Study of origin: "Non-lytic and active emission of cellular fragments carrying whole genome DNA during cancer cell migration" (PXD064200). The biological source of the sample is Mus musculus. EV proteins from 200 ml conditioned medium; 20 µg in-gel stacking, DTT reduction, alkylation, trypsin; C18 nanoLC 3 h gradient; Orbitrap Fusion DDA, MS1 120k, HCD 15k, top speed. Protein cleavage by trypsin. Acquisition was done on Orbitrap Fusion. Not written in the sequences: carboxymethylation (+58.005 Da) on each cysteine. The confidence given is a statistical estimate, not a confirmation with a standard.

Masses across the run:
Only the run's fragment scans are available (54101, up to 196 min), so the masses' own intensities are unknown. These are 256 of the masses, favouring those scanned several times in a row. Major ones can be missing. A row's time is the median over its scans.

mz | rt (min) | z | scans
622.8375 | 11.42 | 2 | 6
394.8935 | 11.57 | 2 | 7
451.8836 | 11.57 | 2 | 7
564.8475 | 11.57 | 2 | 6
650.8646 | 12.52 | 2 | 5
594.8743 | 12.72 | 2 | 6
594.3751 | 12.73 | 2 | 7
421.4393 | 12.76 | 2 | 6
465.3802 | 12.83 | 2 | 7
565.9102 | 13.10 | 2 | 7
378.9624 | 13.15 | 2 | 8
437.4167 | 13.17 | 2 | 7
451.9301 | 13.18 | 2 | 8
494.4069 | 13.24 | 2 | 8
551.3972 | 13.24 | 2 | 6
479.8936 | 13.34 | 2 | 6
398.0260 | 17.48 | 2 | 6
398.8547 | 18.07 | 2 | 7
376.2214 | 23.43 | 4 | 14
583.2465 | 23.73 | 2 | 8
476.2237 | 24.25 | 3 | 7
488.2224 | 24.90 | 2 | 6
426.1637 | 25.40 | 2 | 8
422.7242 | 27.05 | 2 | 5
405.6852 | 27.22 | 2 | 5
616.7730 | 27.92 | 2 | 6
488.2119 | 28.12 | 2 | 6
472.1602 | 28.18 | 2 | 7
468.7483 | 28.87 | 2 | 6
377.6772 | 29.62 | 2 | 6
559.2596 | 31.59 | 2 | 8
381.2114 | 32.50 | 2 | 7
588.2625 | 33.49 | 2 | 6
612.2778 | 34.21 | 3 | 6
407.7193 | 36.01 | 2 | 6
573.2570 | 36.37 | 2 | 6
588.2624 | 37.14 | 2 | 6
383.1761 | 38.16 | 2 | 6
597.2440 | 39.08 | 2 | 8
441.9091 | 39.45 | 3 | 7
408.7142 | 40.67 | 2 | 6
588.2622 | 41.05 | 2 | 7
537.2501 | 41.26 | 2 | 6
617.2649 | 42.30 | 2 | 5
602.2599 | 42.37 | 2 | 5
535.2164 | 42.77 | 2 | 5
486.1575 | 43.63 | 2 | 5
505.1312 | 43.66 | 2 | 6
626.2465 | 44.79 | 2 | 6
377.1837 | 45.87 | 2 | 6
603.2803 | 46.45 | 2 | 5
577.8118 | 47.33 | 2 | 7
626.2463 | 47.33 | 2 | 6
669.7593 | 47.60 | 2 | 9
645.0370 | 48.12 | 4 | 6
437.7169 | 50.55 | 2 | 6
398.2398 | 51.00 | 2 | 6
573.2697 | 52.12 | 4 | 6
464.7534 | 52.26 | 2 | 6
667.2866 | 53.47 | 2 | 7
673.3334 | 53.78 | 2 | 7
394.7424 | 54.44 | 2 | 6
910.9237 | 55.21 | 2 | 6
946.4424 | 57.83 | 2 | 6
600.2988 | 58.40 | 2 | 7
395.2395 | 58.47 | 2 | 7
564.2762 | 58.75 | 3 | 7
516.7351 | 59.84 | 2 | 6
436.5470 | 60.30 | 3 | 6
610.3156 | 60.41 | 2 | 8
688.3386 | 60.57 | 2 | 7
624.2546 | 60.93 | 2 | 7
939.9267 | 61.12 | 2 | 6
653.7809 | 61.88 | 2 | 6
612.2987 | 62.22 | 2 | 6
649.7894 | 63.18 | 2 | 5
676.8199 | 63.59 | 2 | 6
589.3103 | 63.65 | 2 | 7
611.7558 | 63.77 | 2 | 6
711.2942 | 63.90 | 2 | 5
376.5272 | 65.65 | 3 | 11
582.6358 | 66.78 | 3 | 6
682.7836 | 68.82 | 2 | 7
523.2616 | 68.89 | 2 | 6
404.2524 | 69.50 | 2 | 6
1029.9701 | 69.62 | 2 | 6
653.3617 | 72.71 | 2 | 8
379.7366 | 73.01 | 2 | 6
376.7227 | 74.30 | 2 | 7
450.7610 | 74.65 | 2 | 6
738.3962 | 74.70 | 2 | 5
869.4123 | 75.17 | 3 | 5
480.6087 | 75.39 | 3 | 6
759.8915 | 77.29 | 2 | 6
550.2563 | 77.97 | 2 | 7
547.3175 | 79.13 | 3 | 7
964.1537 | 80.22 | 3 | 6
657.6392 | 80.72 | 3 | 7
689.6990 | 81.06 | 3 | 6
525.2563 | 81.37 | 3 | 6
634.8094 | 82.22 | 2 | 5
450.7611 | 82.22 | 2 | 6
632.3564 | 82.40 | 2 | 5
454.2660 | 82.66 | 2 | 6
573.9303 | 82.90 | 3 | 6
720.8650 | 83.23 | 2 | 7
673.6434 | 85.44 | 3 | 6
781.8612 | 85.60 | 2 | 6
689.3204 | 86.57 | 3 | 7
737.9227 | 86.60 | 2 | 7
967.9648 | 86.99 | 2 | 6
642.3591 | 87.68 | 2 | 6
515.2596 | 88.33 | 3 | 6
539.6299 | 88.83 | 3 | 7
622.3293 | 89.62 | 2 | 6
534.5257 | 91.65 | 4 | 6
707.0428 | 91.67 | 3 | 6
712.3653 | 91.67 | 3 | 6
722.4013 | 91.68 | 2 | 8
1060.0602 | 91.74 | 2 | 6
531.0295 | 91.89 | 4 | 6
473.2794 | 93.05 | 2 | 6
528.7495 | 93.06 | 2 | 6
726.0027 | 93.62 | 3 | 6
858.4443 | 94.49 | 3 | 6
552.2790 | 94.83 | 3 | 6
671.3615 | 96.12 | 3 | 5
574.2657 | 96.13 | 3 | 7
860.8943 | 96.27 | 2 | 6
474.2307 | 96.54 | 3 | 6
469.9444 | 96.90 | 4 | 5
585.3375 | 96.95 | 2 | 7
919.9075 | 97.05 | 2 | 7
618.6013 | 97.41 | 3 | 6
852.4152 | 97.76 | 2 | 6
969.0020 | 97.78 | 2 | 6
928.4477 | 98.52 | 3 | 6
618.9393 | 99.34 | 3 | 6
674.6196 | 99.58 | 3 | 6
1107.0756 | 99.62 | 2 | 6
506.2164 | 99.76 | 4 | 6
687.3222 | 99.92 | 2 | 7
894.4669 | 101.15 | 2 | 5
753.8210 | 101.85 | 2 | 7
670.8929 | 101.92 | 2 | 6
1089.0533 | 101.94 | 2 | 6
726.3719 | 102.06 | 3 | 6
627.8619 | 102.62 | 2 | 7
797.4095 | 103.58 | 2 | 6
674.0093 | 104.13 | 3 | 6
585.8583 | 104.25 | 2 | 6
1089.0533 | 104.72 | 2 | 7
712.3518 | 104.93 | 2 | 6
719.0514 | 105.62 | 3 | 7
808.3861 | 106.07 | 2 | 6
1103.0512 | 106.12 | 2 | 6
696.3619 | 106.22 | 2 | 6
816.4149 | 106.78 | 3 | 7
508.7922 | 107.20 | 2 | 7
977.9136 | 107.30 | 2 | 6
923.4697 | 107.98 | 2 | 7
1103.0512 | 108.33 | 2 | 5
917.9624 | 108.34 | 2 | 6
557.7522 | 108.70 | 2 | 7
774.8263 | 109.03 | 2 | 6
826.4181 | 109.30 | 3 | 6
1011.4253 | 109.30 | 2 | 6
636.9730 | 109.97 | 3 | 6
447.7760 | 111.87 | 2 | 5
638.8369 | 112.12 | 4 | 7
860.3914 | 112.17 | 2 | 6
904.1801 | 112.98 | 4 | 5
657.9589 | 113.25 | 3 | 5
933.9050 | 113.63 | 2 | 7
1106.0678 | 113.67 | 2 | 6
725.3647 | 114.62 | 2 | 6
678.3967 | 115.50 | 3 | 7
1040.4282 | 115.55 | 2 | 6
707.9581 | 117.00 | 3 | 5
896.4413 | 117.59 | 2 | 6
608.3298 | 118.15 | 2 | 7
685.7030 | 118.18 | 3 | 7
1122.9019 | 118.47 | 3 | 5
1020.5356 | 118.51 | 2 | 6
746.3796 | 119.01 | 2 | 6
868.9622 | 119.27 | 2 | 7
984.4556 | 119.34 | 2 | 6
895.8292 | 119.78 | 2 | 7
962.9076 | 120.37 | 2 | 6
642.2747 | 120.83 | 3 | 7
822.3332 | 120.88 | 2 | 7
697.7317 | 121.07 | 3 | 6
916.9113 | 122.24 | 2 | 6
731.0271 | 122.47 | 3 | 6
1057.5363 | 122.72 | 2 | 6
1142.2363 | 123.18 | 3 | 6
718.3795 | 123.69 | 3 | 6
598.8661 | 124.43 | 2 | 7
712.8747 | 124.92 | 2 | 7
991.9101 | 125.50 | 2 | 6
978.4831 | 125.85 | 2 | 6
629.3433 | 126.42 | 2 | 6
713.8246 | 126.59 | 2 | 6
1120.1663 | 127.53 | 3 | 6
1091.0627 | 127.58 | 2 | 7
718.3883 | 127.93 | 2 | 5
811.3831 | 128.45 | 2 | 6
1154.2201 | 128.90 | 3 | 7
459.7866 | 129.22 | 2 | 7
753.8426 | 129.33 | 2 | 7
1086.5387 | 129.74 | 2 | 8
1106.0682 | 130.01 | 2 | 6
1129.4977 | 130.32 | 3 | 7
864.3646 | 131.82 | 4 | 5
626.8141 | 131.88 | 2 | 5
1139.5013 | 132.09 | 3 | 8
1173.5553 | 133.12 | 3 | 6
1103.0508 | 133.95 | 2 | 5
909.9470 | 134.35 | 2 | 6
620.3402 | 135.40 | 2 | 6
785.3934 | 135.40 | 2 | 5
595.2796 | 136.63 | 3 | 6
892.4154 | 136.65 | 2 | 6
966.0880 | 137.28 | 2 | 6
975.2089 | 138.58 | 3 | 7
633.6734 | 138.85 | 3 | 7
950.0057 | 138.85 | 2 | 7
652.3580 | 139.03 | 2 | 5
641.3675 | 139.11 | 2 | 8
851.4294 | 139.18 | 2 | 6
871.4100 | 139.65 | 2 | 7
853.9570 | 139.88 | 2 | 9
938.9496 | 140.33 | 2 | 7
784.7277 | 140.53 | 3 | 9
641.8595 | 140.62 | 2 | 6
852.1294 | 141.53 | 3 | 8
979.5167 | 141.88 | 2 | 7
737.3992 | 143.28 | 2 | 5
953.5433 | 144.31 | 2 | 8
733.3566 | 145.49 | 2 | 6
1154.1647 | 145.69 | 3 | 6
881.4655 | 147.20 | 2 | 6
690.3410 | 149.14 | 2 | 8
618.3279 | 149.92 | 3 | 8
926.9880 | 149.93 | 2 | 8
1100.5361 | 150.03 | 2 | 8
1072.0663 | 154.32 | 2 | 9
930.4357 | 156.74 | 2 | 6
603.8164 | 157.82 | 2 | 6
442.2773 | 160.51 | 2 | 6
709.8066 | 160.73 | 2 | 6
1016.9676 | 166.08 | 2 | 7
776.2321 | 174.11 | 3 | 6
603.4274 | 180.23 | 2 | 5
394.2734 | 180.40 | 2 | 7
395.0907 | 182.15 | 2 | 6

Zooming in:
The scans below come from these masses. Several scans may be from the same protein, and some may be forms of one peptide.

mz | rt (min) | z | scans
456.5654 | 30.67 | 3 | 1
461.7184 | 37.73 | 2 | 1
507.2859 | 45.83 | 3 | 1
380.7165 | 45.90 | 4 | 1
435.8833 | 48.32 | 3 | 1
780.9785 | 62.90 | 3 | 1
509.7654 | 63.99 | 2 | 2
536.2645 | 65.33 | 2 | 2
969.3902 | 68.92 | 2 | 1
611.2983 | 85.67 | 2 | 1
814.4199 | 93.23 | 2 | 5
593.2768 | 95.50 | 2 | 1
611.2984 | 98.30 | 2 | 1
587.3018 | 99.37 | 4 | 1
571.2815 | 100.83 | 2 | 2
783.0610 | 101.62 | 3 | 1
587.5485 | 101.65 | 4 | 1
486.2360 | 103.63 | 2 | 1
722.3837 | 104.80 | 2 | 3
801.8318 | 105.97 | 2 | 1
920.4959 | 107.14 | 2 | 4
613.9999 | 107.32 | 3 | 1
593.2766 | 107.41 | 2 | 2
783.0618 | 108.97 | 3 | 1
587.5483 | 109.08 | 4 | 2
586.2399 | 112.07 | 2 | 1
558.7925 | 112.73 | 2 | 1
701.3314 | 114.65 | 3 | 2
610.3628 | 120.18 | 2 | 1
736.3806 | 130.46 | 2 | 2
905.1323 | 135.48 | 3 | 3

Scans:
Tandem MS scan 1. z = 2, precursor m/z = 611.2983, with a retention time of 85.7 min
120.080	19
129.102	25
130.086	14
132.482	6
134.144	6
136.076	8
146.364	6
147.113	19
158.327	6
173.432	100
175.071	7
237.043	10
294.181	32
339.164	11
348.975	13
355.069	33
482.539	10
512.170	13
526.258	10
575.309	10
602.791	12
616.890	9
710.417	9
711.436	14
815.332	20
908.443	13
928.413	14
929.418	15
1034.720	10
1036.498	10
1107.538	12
Peak assignments:
147.113 → y1
294.181 → y2
710.417 → y6
512.170 → b5
815.332 → b8
928.413 → b9
129.102 → y1-18
130.086 → y1-17
602.791 → parent-17^2
120.080 → immonium F
929.418 → b9+i
Peptide call: [Formyl]-DSSGHVGFIFK
Probability: 0.15
Could also be: DS[Formyl]SGHVGFIFK (0.10); DSS[Formyl]GHVGFIFK (0.10)
Protein: Syntenin-1 (Sdcbp, O08992), if the peptide is right

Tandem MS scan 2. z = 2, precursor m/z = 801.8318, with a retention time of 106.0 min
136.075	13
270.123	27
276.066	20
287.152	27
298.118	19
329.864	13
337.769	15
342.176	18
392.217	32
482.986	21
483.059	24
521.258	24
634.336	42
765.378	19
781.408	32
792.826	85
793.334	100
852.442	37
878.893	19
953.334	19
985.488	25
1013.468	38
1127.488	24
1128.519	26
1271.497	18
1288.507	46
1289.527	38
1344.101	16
Peak assignments:
392.217 → y4
521.258 → y5
634.336 → y6
781.408 → y7
852.442 → y8
1013.468 → y9
1127.488 → y10
1288.507 → y11
1271.497 → y11-17
298.118 → b2-17
287.152 → a2
792.826 → parent-18^2
793.334 → parent-17^2
276.066 → int. CN
Peptide call: QWCNCAFLESSAK
Probability: 0.99
Protein: Ras-related protein Rap-1A (Rap1a, P62835)

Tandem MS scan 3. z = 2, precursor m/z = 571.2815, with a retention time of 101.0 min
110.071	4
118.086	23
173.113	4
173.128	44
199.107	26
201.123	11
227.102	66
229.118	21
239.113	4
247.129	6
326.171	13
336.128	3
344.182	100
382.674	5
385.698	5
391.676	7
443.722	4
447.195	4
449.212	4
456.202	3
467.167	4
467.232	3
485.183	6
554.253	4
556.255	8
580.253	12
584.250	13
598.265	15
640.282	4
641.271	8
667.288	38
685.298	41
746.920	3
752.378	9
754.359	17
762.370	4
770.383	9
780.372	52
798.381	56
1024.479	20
Peak assignments:
118.086 → y1
247.129 → y2
344.182 → y3
201.123 → b2
447.195 → b4
584.250 → b5
685.298 → b6
798.381 → b7
1024.479 → b9
229.118 → y2-18
326.171 → y3-18
667.288 → b6-18
780.372 → b7-18
173.128 → a2
556.255 → a5
770.383 → a7
199.107 → int. PE-28
227.102 → int. PE
239.113 → int. HT
485.183 → int. MDHT
110.071 → immonium H
Peptide call: SLMDHTIPEV
Probability: 0.99
Protein: Syntenin-1 (Sdcbp, O08992)

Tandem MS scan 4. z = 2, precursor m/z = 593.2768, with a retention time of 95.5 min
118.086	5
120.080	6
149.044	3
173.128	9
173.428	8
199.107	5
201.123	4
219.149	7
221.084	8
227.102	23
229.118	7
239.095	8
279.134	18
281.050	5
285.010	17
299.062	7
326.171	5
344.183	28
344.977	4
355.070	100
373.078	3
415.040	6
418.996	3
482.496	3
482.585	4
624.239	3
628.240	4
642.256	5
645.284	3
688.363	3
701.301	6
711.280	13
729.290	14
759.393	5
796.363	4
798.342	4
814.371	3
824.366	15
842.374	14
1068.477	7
Peak assignments:
118.086 → y1
344.183 → y3
229.118 → b2
628.240 → b5
729.290 → b6
842.374 → b7
1068.477 → b9
326.171 → y3-18
711.280 → b6-18
824.366 → b7-18
201.123 → a2
Peptide call: [Formyl]-SLM[Oxidation]DHTIPEV
Probability: 0.40
Could also be: S[Formyl]LM[Oxidation]DHTIPEV (0.40)
Protein: Syntenin-1 (Sdcbp, O08992), if the peptide is right

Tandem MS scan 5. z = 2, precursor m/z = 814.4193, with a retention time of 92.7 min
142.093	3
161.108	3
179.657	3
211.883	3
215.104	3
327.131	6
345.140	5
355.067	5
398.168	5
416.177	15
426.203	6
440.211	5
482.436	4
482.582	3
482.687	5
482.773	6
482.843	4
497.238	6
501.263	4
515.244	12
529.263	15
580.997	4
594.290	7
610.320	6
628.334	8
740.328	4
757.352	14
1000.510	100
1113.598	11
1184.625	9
Peak assignments:
1000.510 → y9
1113.598 → y10
1184.625 → y11
215.104 → b2
515.244 → b6
628.334 → b7
426.203 → b5-18
497.238 → b6-18
610.320 → b7-18
345.140 → int. DASA
594.290 → int. PPDGNL
Peptide call: VDASAALPPDGNLYPK
Probability: 0.90
Protein: Syntenin-1 (Sdcbp, O08992)

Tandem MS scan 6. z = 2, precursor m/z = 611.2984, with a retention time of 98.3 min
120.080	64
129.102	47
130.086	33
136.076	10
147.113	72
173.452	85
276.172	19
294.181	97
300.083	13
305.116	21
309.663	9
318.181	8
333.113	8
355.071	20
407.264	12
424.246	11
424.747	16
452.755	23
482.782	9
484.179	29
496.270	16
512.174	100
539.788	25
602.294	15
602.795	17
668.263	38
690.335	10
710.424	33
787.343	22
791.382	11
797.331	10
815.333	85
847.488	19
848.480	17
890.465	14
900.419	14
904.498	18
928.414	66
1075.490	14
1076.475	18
Peak assignments:
147.113 → y1
294.181 → y2
407.264 → y3
710.424 → y6
847.488 → y7
424.246 → y7^2
904.498 → y8
452.755 → y8^2
496.270 → y9^2
539.788 → y10^2
512.174 → b5
668.263 → b7
815.333 → b8
928.414 → b9
1075.490 → b10
129.102 → y1-18
130.086 → y1-17
276.172 → y2-18
300.083 → b3-18
797.331 → b8-18
484.179 → a5
900.419 → a9
602.294 → parent-18^2
318.181 → int. GFI
120.080 → immonium F
602.795 → parent-18^2+i
Peptide call: [Formyl]-DSSGHVGFIFK
Probability: 0.85
Protein: Syntenin-1 (Sdcbp, O08992)

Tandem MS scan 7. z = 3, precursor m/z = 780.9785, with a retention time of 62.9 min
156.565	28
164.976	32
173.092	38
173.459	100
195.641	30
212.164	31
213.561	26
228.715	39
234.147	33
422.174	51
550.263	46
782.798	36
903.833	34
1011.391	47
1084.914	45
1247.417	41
Peak assignments:
422.174 → y4
550.263 → y5
903.833 → y16^2
1011.391 → y18^2
1084.914 → y19^2
173.092 → b2
Peptide call: TAFNTDQGSACSYEEEKGGCK
Probability: 0.90
Protein: Isoform 2 of Leukocyte surface antigen CD47 (Cd47, Q61735-2) (or a close relative)

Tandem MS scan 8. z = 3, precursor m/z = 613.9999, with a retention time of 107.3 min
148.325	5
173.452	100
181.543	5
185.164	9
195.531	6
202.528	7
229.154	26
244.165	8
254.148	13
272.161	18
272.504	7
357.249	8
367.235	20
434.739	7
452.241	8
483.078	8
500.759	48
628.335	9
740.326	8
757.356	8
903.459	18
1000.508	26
Peak assignments:
244.165 → y2
903.459 → y8
1000.508 → y9
500.759 → y9^2
628.335 → y12^2
185.164 → a2
Peptide call: VLVDASAALPPDGNLYPK
Probability: 0.60
Protein: Syntenin-1 (Sdcbp, O08992), if the peptide is right

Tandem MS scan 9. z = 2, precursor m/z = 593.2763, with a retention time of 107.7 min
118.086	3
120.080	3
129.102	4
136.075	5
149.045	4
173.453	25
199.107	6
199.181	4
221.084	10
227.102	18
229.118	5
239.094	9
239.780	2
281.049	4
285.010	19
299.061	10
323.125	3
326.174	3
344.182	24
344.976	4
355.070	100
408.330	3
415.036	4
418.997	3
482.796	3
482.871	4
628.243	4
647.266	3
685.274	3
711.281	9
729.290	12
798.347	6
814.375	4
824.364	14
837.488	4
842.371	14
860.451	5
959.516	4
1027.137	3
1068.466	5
Peak assignments:
118.086 → y1
344.182 → y3
229.118 → b2
628.243 → b5
729.290 → b6
842.371 → b7
1068.466 → b9
326.174 → y3-18
711.281 → b6-18
824.364 → b7-18
814.375 → a7
Peptide call: [Formyl]-SLM[Oxidation]DHTIPEV
Probability: 0.50
Could also be: S[Formyl]LM[Oxidation]DHTIPEV (0.35)
Protein: Syntenin-1 (Sdcbp, O08992)

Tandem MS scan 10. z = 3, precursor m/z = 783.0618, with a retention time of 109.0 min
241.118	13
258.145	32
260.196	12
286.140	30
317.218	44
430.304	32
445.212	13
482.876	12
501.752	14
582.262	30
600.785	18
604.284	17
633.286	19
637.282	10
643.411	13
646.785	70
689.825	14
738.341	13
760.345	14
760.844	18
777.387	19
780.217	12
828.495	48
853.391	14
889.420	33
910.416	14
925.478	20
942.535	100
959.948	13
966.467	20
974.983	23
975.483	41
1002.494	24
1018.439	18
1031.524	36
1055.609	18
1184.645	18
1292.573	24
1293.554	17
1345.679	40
Peak assignments:
260.196 → y2
317.218 → y3
430.304 → y4
643.411 → y6
828.495 → y8
942.535 → y9
1055.609 → y10
1345.679 → y12
974.983 → y17^2
1031.524 → y18^2
286.140 → b3
889.420 → b8
445.212 → b8^2
1002.494 → b9
501.752 → b9^2
582.262 → b10^2
1292.573 → b11
646.785 → b11^2
760.345 → b13^2
966.467 → y17-17^2
258.145 → a3
777.387 → parent-17^3
760.844 → b13^2+i
975.483 → y17^2+i
Peptide call: N[Deamidated]GLLTDHHICEINGQNVIGLK
Probability: 0.95
Protein: Syntenin-1 (Sdcbp, O08992)

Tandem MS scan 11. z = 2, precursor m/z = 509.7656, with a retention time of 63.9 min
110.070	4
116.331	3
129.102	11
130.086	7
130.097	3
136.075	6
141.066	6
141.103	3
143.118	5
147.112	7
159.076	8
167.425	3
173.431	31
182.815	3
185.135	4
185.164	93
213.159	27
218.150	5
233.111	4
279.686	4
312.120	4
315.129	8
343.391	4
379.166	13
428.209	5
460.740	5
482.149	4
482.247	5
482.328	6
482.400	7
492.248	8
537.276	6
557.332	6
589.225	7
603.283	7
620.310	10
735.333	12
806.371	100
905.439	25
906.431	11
Peak assignments:
147.112 → y1
218.150 → y2
379.166 → y3
492.248 → y4
620.310 → y5
735.333 → y6
806.371 → y7
905.439 → y8
213.159 → b2
129.102 → y1-18
130.086 → y1-17
603.283 → y5-17
185.164 → a2
315.129 → int. ADQ
Peptide call: IVADQLCAK
Probability: 0.99
Protein: IST1 homolog (Ist1, Q9CX00)

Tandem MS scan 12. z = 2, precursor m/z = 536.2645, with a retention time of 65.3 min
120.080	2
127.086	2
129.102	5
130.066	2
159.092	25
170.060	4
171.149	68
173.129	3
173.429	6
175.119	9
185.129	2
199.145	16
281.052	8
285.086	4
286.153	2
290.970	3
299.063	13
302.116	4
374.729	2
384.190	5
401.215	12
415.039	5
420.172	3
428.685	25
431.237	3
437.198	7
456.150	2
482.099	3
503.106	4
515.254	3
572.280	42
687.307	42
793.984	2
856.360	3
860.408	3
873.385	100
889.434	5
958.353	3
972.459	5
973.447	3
Peak assignments:
175.119 → y1
401.215 → y3
515.254 → y4
572.280 → y5
687.307 → y6
873.385 → y7
437.198 → y7^2
972.459 → y8
199.145 → b2
286.153 → y2-18
384.190 → y3-17
856.360 → y7-17
428.685 → y7-17^2
171.149 → a2
302.116 → int. WD
159.092 → immonium W
Peptide call: VVWDGNPER
Probability: 0.99
Protein: Myelin protein zero-like protein 2 (Mpzl2, O70255)

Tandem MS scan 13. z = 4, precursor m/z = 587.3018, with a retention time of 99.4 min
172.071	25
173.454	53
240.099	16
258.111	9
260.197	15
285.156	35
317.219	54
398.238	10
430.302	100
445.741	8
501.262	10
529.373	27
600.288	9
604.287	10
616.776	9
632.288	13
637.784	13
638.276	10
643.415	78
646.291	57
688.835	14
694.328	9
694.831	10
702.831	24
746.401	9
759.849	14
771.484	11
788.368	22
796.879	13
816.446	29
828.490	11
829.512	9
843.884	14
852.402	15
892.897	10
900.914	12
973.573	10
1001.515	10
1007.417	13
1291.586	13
Relative to scan 10, the neutral mass is about 0.99 Da lighter. Recurring here: scan 10's y2, y3, y4, y6 and y8. Shifted by that mass, divided by the ion's charge: that scan's b3 to 285.156, b9 to 1001.515, b9^2 to 501.262, b11 to 1291.586, b11^2 to 646.291.
Peak assignments:
260.197 → y2
317.219 → y3
430.302 → y4
529.373 → y5
643.415 → y6
771.484 → y7
828.490 → y8
172.071 → b2
285.156 → b3
398.238 → b4
1001.515 → b9
501.262 → b9^2
1291.586 → b11
646.291 → b11^2
702.831 → b12^2
759.849 → b13^2
788.368 → b14^2
852.402 → b15^2
637.784 → b11-17^2
694.328 → b12-17^2
843.884 → b15-17^2
900.914 → b16-17^2
694.831 → b12-17^2+i
Peptide call: NGLLTDHHICEINGQNVIGLK
Probability: 0.99
Protein: Syntenin-1 (Sdcbp, O08992)

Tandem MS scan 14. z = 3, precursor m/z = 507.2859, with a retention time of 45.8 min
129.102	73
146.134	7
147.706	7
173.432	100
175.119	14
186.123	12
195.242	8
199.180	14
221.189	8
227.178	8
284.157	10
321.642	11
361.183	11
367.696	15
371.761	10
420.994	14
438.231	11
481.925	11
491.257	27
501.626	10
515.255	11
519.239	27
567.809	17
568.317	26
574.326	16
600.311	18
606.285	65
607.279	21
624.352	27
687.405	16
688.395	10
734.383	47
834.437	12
Peak assignments:
175.119 → y1
491.257 → y5
606.285 → y6
734.383 → y7
367.696 → y7^2
567.809 → y11^2
624.352 → y12^2
688.395 → y13^2
574.326 → b6
687.405 → b7
Peptide call: SGKITSIVKDSSAAR
Probability: 0.99
Protein: Syntenin-1 (Sdcbp, O08992)

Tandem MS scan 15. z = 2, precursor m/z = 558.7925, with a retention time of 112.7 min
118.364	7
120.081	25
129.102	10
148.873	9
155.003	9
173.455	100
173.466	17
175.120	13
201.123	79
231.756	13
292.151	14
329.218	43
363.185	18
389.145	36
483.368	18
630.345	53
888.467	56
Peak assignments: none made
Peptide call: none found

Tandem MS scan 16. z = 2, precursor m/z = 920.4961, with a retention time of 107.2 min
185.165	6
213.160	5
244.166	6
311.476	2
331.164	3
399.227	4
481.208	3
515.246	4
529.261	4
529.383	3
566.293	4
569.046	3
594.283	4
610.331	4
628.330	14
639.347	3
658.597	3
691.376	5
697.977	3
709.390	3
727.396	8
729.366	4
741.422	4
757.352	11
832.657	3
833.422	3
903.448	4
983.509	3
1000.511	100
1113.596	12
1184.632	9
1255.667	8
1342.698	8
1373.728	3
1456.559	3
Compared with scan 5, the neutral mass is about 212.15 Da heavier. The peaks in common include scan 5's y9, y10 and y11. Shifted by that mass: scan 5's b6 to 727.396 (b8 here).
Peak assignments:
244.166 → y2
691.376 → y6
903.448 → y8
1000.511 → y9
1113.596 → y10
1184.632 → y11
1255.667 → y12
628.330 → y12^2
1342.698 → y13
213.160 → b2
727.396 → b8
709.390 → b8-18
185.165 → a2
399.227 → int. LVDA
Peptide call: VLVDASAALPPDGNLYPK
Probability: 0.99
Protein: Syntenin-1 (Sdcbp, O08992)

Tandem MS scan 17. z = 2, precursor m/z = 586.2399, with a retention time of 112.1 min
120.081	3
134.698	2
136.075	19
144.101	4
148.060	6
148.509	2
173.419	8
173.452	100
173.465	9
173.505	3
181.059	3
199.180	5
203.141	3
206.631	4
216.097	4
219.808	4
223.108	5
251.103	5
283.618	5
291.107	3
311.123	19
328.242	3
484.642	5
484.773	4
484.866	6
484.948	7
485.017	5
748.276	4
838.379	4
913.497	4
Peak assignments:
148.060 → y1
311.123 → y2
748.276 → b6
136.075 → immonium Y
Peptide call: SCAQNWIYE
Probability: 0.90
Protein: Nucleoside diphosphate kinase A (Nme1, P15532)

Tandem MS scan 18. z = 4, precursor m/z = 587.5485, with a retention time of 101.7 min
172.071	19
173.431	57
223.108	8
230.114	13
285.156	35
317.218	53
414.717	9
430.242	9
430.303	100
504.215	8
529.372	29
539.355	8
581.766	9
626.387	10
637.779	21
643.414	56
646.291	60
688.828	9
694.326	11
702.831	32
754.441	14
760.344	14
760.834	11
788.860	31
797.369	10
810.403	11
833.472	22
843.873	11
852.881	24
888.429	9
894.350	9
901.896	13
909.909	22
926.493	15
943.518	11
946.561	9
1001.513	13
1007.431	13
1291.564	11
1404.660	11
Same neutral mass as scan 10, in a different charge state, but 7 min earlier. A modification may sit on another residue here, which would move the fragments between the two sites. Recurring here: scan 10's b13^2, y3, y4 and y6.
Peak assignments:
317.218 → y3
430.303 → y4
529.372 → y5
643.414 → y6
943.518 → y9
172.071 → b2
285.156 → b3
888.429 → b8
1001.513 → b9
581.766 → b10^2
1291.564 → b11
646.291 → b11^2
1404.660 → b12
702.831 → b12^2
760.344 → b13^2
788.860 → b14^2
852.881 → b15^2
909.909 → b16^2
626.387 → y6-17
754.441 → y7-17
926.493 → y9-17
637.779 → b11-17^2
694.326 → b12-17^2
843.873 → b15-18^2
Peptide call: NGLLTDHHICEIN[Deamidated]GQNVIGLK
Probability: 0.98
Protein: Syntenin-1 (Sdcbp, O08992)

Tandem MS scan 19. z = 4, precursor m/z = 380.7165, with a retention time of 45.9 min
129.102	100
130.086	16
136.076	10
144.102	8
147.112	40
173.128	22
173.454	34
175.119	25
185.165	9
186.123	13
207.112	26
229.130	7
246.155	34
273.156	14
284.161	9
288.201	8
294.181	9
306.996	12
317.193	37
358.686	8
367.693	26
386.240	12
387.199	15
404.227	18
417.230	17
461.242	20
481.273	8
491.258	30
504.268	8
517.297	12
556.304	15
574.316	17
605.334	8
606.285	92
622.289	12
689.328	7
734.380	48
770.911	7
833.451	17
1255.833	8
Same neutral mass as scan 14, in a different charge state and at about the same time. Recurring here: scan 14's b6, y1, y5, y6, y7 and y7^2.
Peak assignments:
175.119 → y1
246.155 → y2
317.193 → y3
404.227 → y4
491.258 → y5
606.285 → y6
734.380 → y7
367.693 → y7^2
833.451 → y8
417.230 → y8^2
273.156 → b3
386.240 → b4
574.316 → b6
229.130 → y2-17
387.199 → y4-17
358.686 → y7-18^2
556.304 → b6-18
186.123 → int. GK
Peptide call: SGKITSIVKDSSAAR
Probability: 0.99
Protein: Syntenin-1 (Sdcbp, O08992)

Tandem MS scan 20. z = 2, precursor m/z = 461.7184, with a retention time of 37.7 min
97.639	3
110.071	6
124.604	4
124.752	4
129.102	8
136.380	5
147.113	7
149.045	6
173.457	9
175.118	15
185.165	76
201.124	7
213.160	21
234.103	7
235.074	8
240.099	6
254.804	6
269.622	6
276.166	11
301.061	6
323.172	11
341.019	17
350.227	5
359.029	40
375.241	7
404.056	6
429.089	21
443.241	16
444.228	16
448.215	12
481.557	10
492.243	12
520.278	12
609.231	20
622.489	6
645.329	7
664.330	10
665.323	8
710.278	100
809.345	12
Peak assignments:
175.118 → y1
448.215 → y4
609.231 → y5
710.278 → y6
809.345 → y7
213.160 → b2
185.165 → a2
201.124 → int. VT
Peptide call: IVTCGTDR
Probability: 0.98
Protein: Actin-related protein 2/3 complex subunit 1B (Arpc1b, Q9WV32)

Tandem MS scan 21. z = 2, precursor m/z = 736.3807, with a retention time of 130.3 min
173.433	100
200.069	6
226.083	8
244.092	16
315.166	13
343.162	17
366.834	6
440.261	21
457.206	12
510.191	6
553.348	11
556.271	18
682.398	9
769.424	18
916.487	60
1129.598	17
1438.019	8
Peak assignments:
440.261 → y4
553.348 → y5
682.398 → y6
769.424 → y7
916.487 → y8
1129.598 → y10
244.092 → b2
343.162 → b3
457.206 → b4
556.271 → b5
226.083 → b2-18
315.166 → a3
Peptide call: [Formyl]-TNVNVFSELPAPR
Probability: 0.85
Protein: Retinoic acid-induced protein 3 (Gprc5a, Q8BHL4)

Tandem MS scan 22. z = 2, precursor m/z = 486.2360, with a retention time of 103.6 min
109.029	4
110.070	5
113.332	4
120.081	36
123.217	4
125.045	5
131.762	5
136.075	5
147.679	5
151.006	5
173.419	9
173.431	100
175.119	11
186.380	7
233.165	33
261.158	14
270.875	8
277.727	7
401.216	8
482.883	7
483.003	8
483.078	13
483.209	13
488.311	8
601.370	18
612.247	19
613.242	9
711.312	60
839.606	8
Peak assignments:
175.119 → y1
483.209 → y3
612.247 → y4
711.312 → y5
261.158 → b2
233.165 → a2
120.081 → immonium F
Peptide call: FLVECFR
Probability: 0.95
Protein: Guanine nucleotide-binding protein subunit alpha-13 (Gna13, P27601)

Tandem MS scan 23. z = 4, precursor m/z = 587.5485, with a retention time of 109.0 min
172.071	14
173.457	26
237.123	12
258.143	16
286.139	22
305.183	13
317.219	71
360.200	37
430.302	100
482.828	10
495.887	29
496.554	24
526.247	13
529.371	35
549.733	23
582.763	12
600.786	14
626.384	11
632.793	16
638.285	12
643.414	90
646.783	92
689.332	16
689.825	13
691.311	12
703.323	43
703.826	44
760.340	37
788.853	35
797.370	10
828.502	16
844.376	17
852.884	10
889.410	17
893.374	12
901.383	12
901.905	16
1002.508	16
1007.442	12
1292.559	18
Same precursor as scan 18, but 7 min later. A modification may sit on another residue here, which would move the fragments between the two sites. The peaks in common include that scan's b13^2, b14^2, b15^2, y3, y4, y5 and y6.
Peak assignments:
317.219 → y3
430.302 → y4
529.371 → y5
643.414 → y6
828.502 → y8
286.139 → b3
889.410 → b8
1002.508 → b9
1292.559 → b11
646.783 → b11^2
703.323 → b12^2
760.340 → b13^2
788.853 → b14^2
526.247 → b14^3
852.884 → b15^2
626.384 → y6-17
844.376 → b15-17^2
901.383 → b16-17^2
258.143 → a3
172.071 → int. NG
703.826 → b12^2+i
Peptide call: N[Deamidated]GLLTDHHICEINGQNVIGLK
Probability: 0.85
Protein: Syntenin-1 (Sdcbp, O08992)

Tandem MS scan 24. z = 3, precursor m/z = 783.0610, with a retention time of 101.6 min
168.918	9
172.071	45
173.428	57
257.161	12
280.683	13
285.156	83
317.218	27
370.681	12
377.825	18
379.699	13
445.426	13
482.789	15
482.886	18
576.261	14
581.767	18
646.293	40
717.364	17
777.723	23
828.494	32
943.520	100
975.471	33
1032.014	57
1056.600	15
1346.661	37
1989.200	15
Same neutral mass as scan 18, in a different charge state and at about the same time. Shared peaks include that scan's b2, b3, b10^2, b11^2, y3 and y9.
Peak assignments:
317.218 → y3
828.494 → y8
943.520 → y9
1056.600 → y10
1346.661 → y12
975.471 → y17^2
1032.014 → y18^2
172.071 → b2
285.156 → b3
581.767 → b10^2
646.293 → b11^2
257.161 → a3
Peptide call: NGLLTDHHICEIN[Deamidated]GQNVIGLK
Probability: 0.90
Protein: Syntenin-1 (Sdcbp, O08992)

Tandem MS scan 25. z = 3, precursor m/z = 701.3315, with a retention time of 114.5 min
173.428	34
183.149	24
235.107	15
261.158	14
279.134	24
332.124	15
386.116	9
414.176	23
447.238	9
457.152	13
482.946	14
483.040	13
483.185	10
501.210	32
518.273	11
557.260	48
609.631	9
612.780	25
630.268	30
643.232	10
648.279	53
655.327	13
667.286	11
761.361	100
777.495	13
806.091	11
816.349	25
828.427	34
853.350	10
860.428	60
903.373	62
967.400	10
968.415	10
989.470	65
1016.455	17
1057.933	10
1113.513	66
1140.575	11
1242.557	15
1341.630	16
Peak assignments:
261.158 → y2
447.238 → y3
518.273 → y4
655.327 → y5
816.349 → y6
903.373 → y7
1016.455 → y8
1113.513 → y9
557.260 → y9^2
1242.557 → y10
1341.630 → y11
414.176 → b3
501.210 → b4
648.279 → b5
761.361 → b6
860.428 → b7
989.470 → b8
612.780 → y10-18^2
630.268 → b5-18
235.107 → int. SF
457.152 → int. SCHA
667.286 → int. PISCHA
Peptide call: [Acetyl]-AYHSFLVEPISCHAWNK
Probability: 0.99
Protein: Actin-related protein 2/3 complex subunit 1B (Arpc1b, Q9WV32)

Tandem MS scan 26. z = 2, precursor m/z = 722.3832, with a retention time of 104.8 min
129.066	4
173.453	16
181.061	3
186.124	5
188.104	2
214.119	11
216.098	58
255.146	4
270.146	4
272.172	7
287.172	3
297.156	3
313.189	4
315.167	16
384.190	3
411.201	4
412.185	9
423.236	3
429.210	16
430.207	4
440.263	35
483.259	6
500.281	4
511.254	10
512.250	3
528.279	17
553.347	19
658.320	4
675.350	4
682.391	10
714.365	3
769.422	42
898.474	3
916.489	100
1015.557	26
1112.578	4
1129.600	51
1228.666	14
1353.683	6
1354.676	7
Relative to scan 21, the neutral mass is about 28.00 Da lighter. The peaks in common include scan 21's y4, y5, y6, y7, y8 and y10. Moved by the same mass: scan 21's b2 to 216.098, b3 to 315.167, b4 to 429.210, b5 to 528.279.
Peak assignments:
272.172 → y2
440.263 → y4
553.347 → y5
682.391 → y6
769.422 → y7
916.489 → y8
1015.557 → y9
1129.600 → y10
1228.666 → y11
216.098 → b2
315.167 → b3
429.210 → b4
528.279 → b5
675.350 → b6
255.146 → y2-17
423.236 → y4-17
898.474 → y8-18
1112.578 → y10-17
297.156 → b3-18
411.201 → b4-18
412.185 → b4-17
511.254 → b5-17
658.320 → b6-17
188.104 → a2
287.172 → a3
500.281 → a5
186.124 → int. NV-28
214.119 → int. NV
313.189 → int. VNV
Peptide call: TNVNVFSELPAPR
Probability: 0.99
Protein: Retinoic acid-induced protein 3 (Gprc5a, Q8BHL4)

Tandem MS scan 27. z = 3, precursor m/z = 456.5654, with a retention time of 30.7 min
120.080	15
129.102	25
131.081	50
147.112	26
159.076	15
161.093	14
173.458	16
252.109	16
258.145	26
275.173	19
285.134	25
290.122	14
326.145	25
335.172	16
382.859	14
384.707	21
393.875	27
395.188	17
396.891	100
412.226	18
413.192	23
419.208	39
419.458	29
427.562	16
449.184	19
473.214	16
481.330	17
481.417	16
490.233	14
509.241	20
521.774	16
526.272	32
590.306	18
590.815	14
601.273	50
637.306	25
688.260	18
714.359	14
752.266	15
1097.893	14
Peak assignments:
147.112 → y1
275.173 → y2
412.226 → y3
526.272 → y4
521.774 → y8^2
590.306 → y9^2
326.145 → b3
473.214 → b4
601.273 → b5
714.359 → b6
129.102 → y1-18
258.145 → y2-17
509.241 → y4-17
637.306 → y5-17
161.093 → a2
413.192 → int. HFQ
120.080 → immonium F
Peptide call: STHFQLQNHQK
Probability: 0.99
Protein: Retinoic acid-induced protein 3 (Gprc5a, Q8BHL4)

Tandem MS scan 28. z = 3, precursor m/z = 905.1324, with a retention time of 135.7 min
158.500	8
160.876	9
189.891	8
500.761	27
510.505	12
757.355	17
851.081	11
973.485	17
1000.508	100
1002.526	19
Peak assignments:
1000.508 → y9
500.761 → y9^2
973.485 → b10
Peptide call: SANPASQAFVLVDASAALPPDGNLYPK
Probability: 0.60
Protein: Syntenin-1 (Sdcbp, O08992), if the peptide is right

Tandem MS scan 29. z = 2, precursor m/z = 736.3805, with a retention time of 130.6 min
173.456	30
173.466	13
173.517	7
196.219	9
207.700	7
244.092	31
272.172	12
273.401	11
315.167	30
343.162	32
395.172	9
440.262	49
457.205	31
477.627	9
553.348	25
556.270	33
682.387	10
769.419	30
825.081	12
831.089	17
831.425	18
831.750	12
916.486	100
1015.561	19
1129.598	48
Same precursor as scan 21 and at about the same time. Shared peaks include scan 21's b4, b5, y4, y5, y6, y7, y8 and y10.
Peak assignments:
272.172 → y2
440.262 → y4
553.348 → y5
682.387 → y6
769.419 → y7
916.486 → y8
1015.561 → y9
1129.598 → y10
244.092 → b2
343.162 → b3
457.205 → b4
556.270 → b5
315.167 → a3
Peptide call: [Formyl]-TNVNVFSELPAPR
Probability: 0.85
Protein: Retinoic acid-induced protein 3 (Gprc5a, Q8BHL4)

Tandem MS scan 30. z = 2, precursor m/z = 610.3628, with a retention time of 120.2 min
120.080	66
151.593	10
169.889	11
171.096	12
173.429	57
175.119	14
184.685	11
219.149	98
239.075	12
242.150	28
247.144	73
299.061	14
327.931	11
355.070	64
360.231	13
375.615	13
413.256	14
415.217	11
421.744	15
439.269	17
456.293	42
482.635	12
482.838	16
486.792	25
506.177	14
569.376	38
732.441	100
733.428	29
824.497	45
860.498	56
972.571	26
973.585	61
Peak assignments:
175.119 → y1
456.293 → y4
569.376 → y5
732.441 → y6
860.498 → y7
973.585 → y8
247.144 → b2
360.231 → b3
439.269 → y4-17
219.149 → a2
242.150 → int. LQ
120.080 → immonium F
Peptide call: VFLQYLPAIR
Probability: 0.99
Protein: Guanine nucleotide-binding protein subunit alpha-13 (Gna13, P27601)

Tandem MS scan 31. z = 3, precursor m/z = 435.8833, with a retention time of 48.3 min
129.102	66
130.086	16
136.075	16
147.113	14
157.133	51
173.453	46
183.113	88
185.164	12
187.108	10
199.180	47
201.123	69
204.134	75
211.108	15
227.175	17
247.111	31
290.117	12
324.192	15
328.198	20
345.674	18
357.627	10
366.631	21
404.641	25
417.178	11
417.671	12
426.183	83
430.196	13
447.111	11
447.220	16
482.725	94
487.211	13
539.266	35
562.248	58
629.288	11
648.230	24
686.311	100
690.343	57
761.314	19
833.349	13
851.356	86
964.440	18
Peak assignments:
147.113 → y1
204.134 → y2
447.220 → y4
562.248 → y5
690.343 → y6
345.674 → y6^2
851.356 → y7
426.183 → y7^2
964.440 → y8
482.725 → y8^2
539.266 → y9^2
129.102 → y1-18
130.086 → y1-17
187.108 → y2-17
430.196 → y4-17
833.349 → y7-18
417.178 → y7-18^2
417.671 → y7-17^2
211.108 → b2-18
324.192 → b3-18
201.123 → a2
199.180 → int. IL-28
227.175 → int. IL
290.117 → int. CK
Peptide call: EVILCKDQDGK
Probability: 0.99
Protein: Syntenin-1 (Sdcbp, O08992)

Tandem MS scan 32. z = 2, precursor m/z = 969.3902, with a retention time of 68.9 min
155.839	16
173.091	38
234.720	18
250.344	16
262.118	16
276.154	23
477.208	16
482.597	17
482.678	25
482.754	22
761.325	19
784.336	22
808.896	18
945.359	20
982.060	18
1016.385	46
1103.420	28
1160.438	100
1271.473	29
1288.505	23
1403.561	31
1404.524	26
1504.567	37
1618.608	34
Peak assignments:
276.154 → y2
784.336 → y6
945.359 → y7
1016.385 → y8
1103.420 → y9
1160.438 → y10
1288.505 → y11
1504.567 → y13
1618.608 → y14
173.091 → b2
1404.524 → b13
1271.473 → y11-17
262.118 → int. FN
Peptide call: TAFNTDQGSACSYEEEK
Probability: 0.99
Protein: Isoform 2 of Leukocyte surface antigen CD47 (Cd47, Q61735-2) (or a close relative)

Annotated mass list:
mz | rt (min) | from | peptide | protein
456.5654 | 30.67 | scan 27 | STHFQLQNHQK | Gprc5a
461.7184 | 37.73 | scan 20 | IVTCGTDR | Arpc1b
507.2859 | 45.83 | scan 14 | SGKITSIVKDSSAAR | Sdcbp
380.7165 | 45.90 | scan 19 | SGKITSIVKDSSAAR | Sdcbp
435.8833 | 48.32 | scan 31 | EVILCKDQDGK | Sdcbp
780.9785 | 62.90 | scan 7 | TAFNTDQGSACSYEEEKGGCK | Cd47 (or a close relative)
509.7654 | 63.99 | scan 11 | IVADQLCAK | Ist1
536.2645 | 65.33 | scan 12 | VVWDGNPER | Mpzl2
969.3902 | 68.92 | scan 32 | TAFNTDQGSACSYEEEK | Cd47 (or a close relative)
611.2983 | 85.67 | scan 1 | [Formyl]-DSSGHVGFIFK (only a guess) | Sdcbp, if the peptide is right
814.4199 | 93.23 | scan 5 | VDASAALPPDGNLYPK | Sdcbp
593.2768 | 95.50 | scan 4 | [Formyl]-SLM[Oxidation]DHTIPEV (only a guess) | Sdcbp, if the peptide is right
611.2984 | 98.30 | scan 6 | [Formyl]-DSSGHVGFIFK | Sdcbp
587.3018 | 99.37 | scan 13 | NGLLTDHHICEINGQNVIGLK | Sdcbp
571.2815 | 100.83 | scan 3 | SLMDHTIPEV | Sdcbp
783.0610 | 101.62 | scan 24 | NGLLTDHHICEIN[Deamidated]GQNVIGLK | Sdcbp
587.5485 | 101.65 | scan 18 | NGLLTDHHICEIN[Deamidated]GQNVIGLK | Sdcbp
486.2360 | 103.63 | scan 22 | FLVECFR | Gna13
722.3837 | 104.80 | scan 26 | TNVNVFSELPAPR | Gprc5a
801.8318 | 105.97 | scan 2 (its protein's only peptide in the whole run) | QWCNCAFLESSAK | Rap1a (rests on one peptide)
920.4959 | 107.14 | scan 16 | VLVDASAALPPDGNLYPK | Sdcbp
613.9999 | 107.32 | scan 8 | VLVDASAALPPDGNLYPK (uncertain) | Sdcbp, if the peptide is right
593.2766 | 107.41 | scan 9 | [Formyl]-SLM[Oxidation]DHTIPEV (site uncertain) | Sdcbp
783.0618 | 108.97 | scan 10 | N[Deamidated]GLLTDHHICEINGQNVIGLK | Sdcbp
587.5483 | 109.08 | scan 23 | N[Deamidated]GLLTDHHICEINGQNVIGLK | Sdcbp
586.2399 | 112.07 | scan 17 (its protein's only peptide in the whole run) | SCAQNWIYE | Nme1 (rests on one peptide)
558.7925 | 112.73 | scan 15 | unknown | -
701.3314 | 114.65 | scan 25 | [Acetyl]-AYHSFLVEPISCHAWNK | Arpc1b
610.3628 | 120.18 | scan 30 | VFLQYLPAIR | Gna13
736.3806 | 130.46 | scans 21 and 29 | [Formyl]-TNVNVFSELPAPR | Gprc5a
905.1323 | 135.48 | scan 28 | SANPASQAFVLVDASAALPPDGNLYPK (uncertain) | Sdcbp, if the peptide is right

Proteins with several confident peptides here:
- Scans 3, 5, 6, 9, 10, 13, 14, 16, 18, 19, 23, 24 and 31: 7 peptides of Syntenin-1 (Sdcbp, O08992). These scans cover residues 32-49, 115-125, 205-251 and 290-299 of its 299 residues. Scans 1, 4, 8 and 28 may belong here too.
- Scans 7 and 32: 2 peptides of Isoform 2 of Leukocyte surface antigen CD47 (Cd47, Q61735-2). These scans cover residues 131-151 of its 324 residues. Each could also come from a close relative.
- Scans 20 and 25: 2 peptides of Actin-related protein 2/3 complex subunit 1B (Arpc1b, Q9WV32). These scans cover residues 2-18 and 67-74 of its 372 residues.
- Scans 21, 26, 27 and 29: 2 peptides of Retinoic acid-induced protein 3 (Gprc5a, Q8BHL4). These scans cover residues 162-174 and 322-332 of its 356 residues.
- Scans 22 and 30: 2 peptides of Guanine nucleotide-binding protein subunit alpha-13 (Gna13, P27601). These scans cover residues 141-150 and 325-331 of its 377 residues.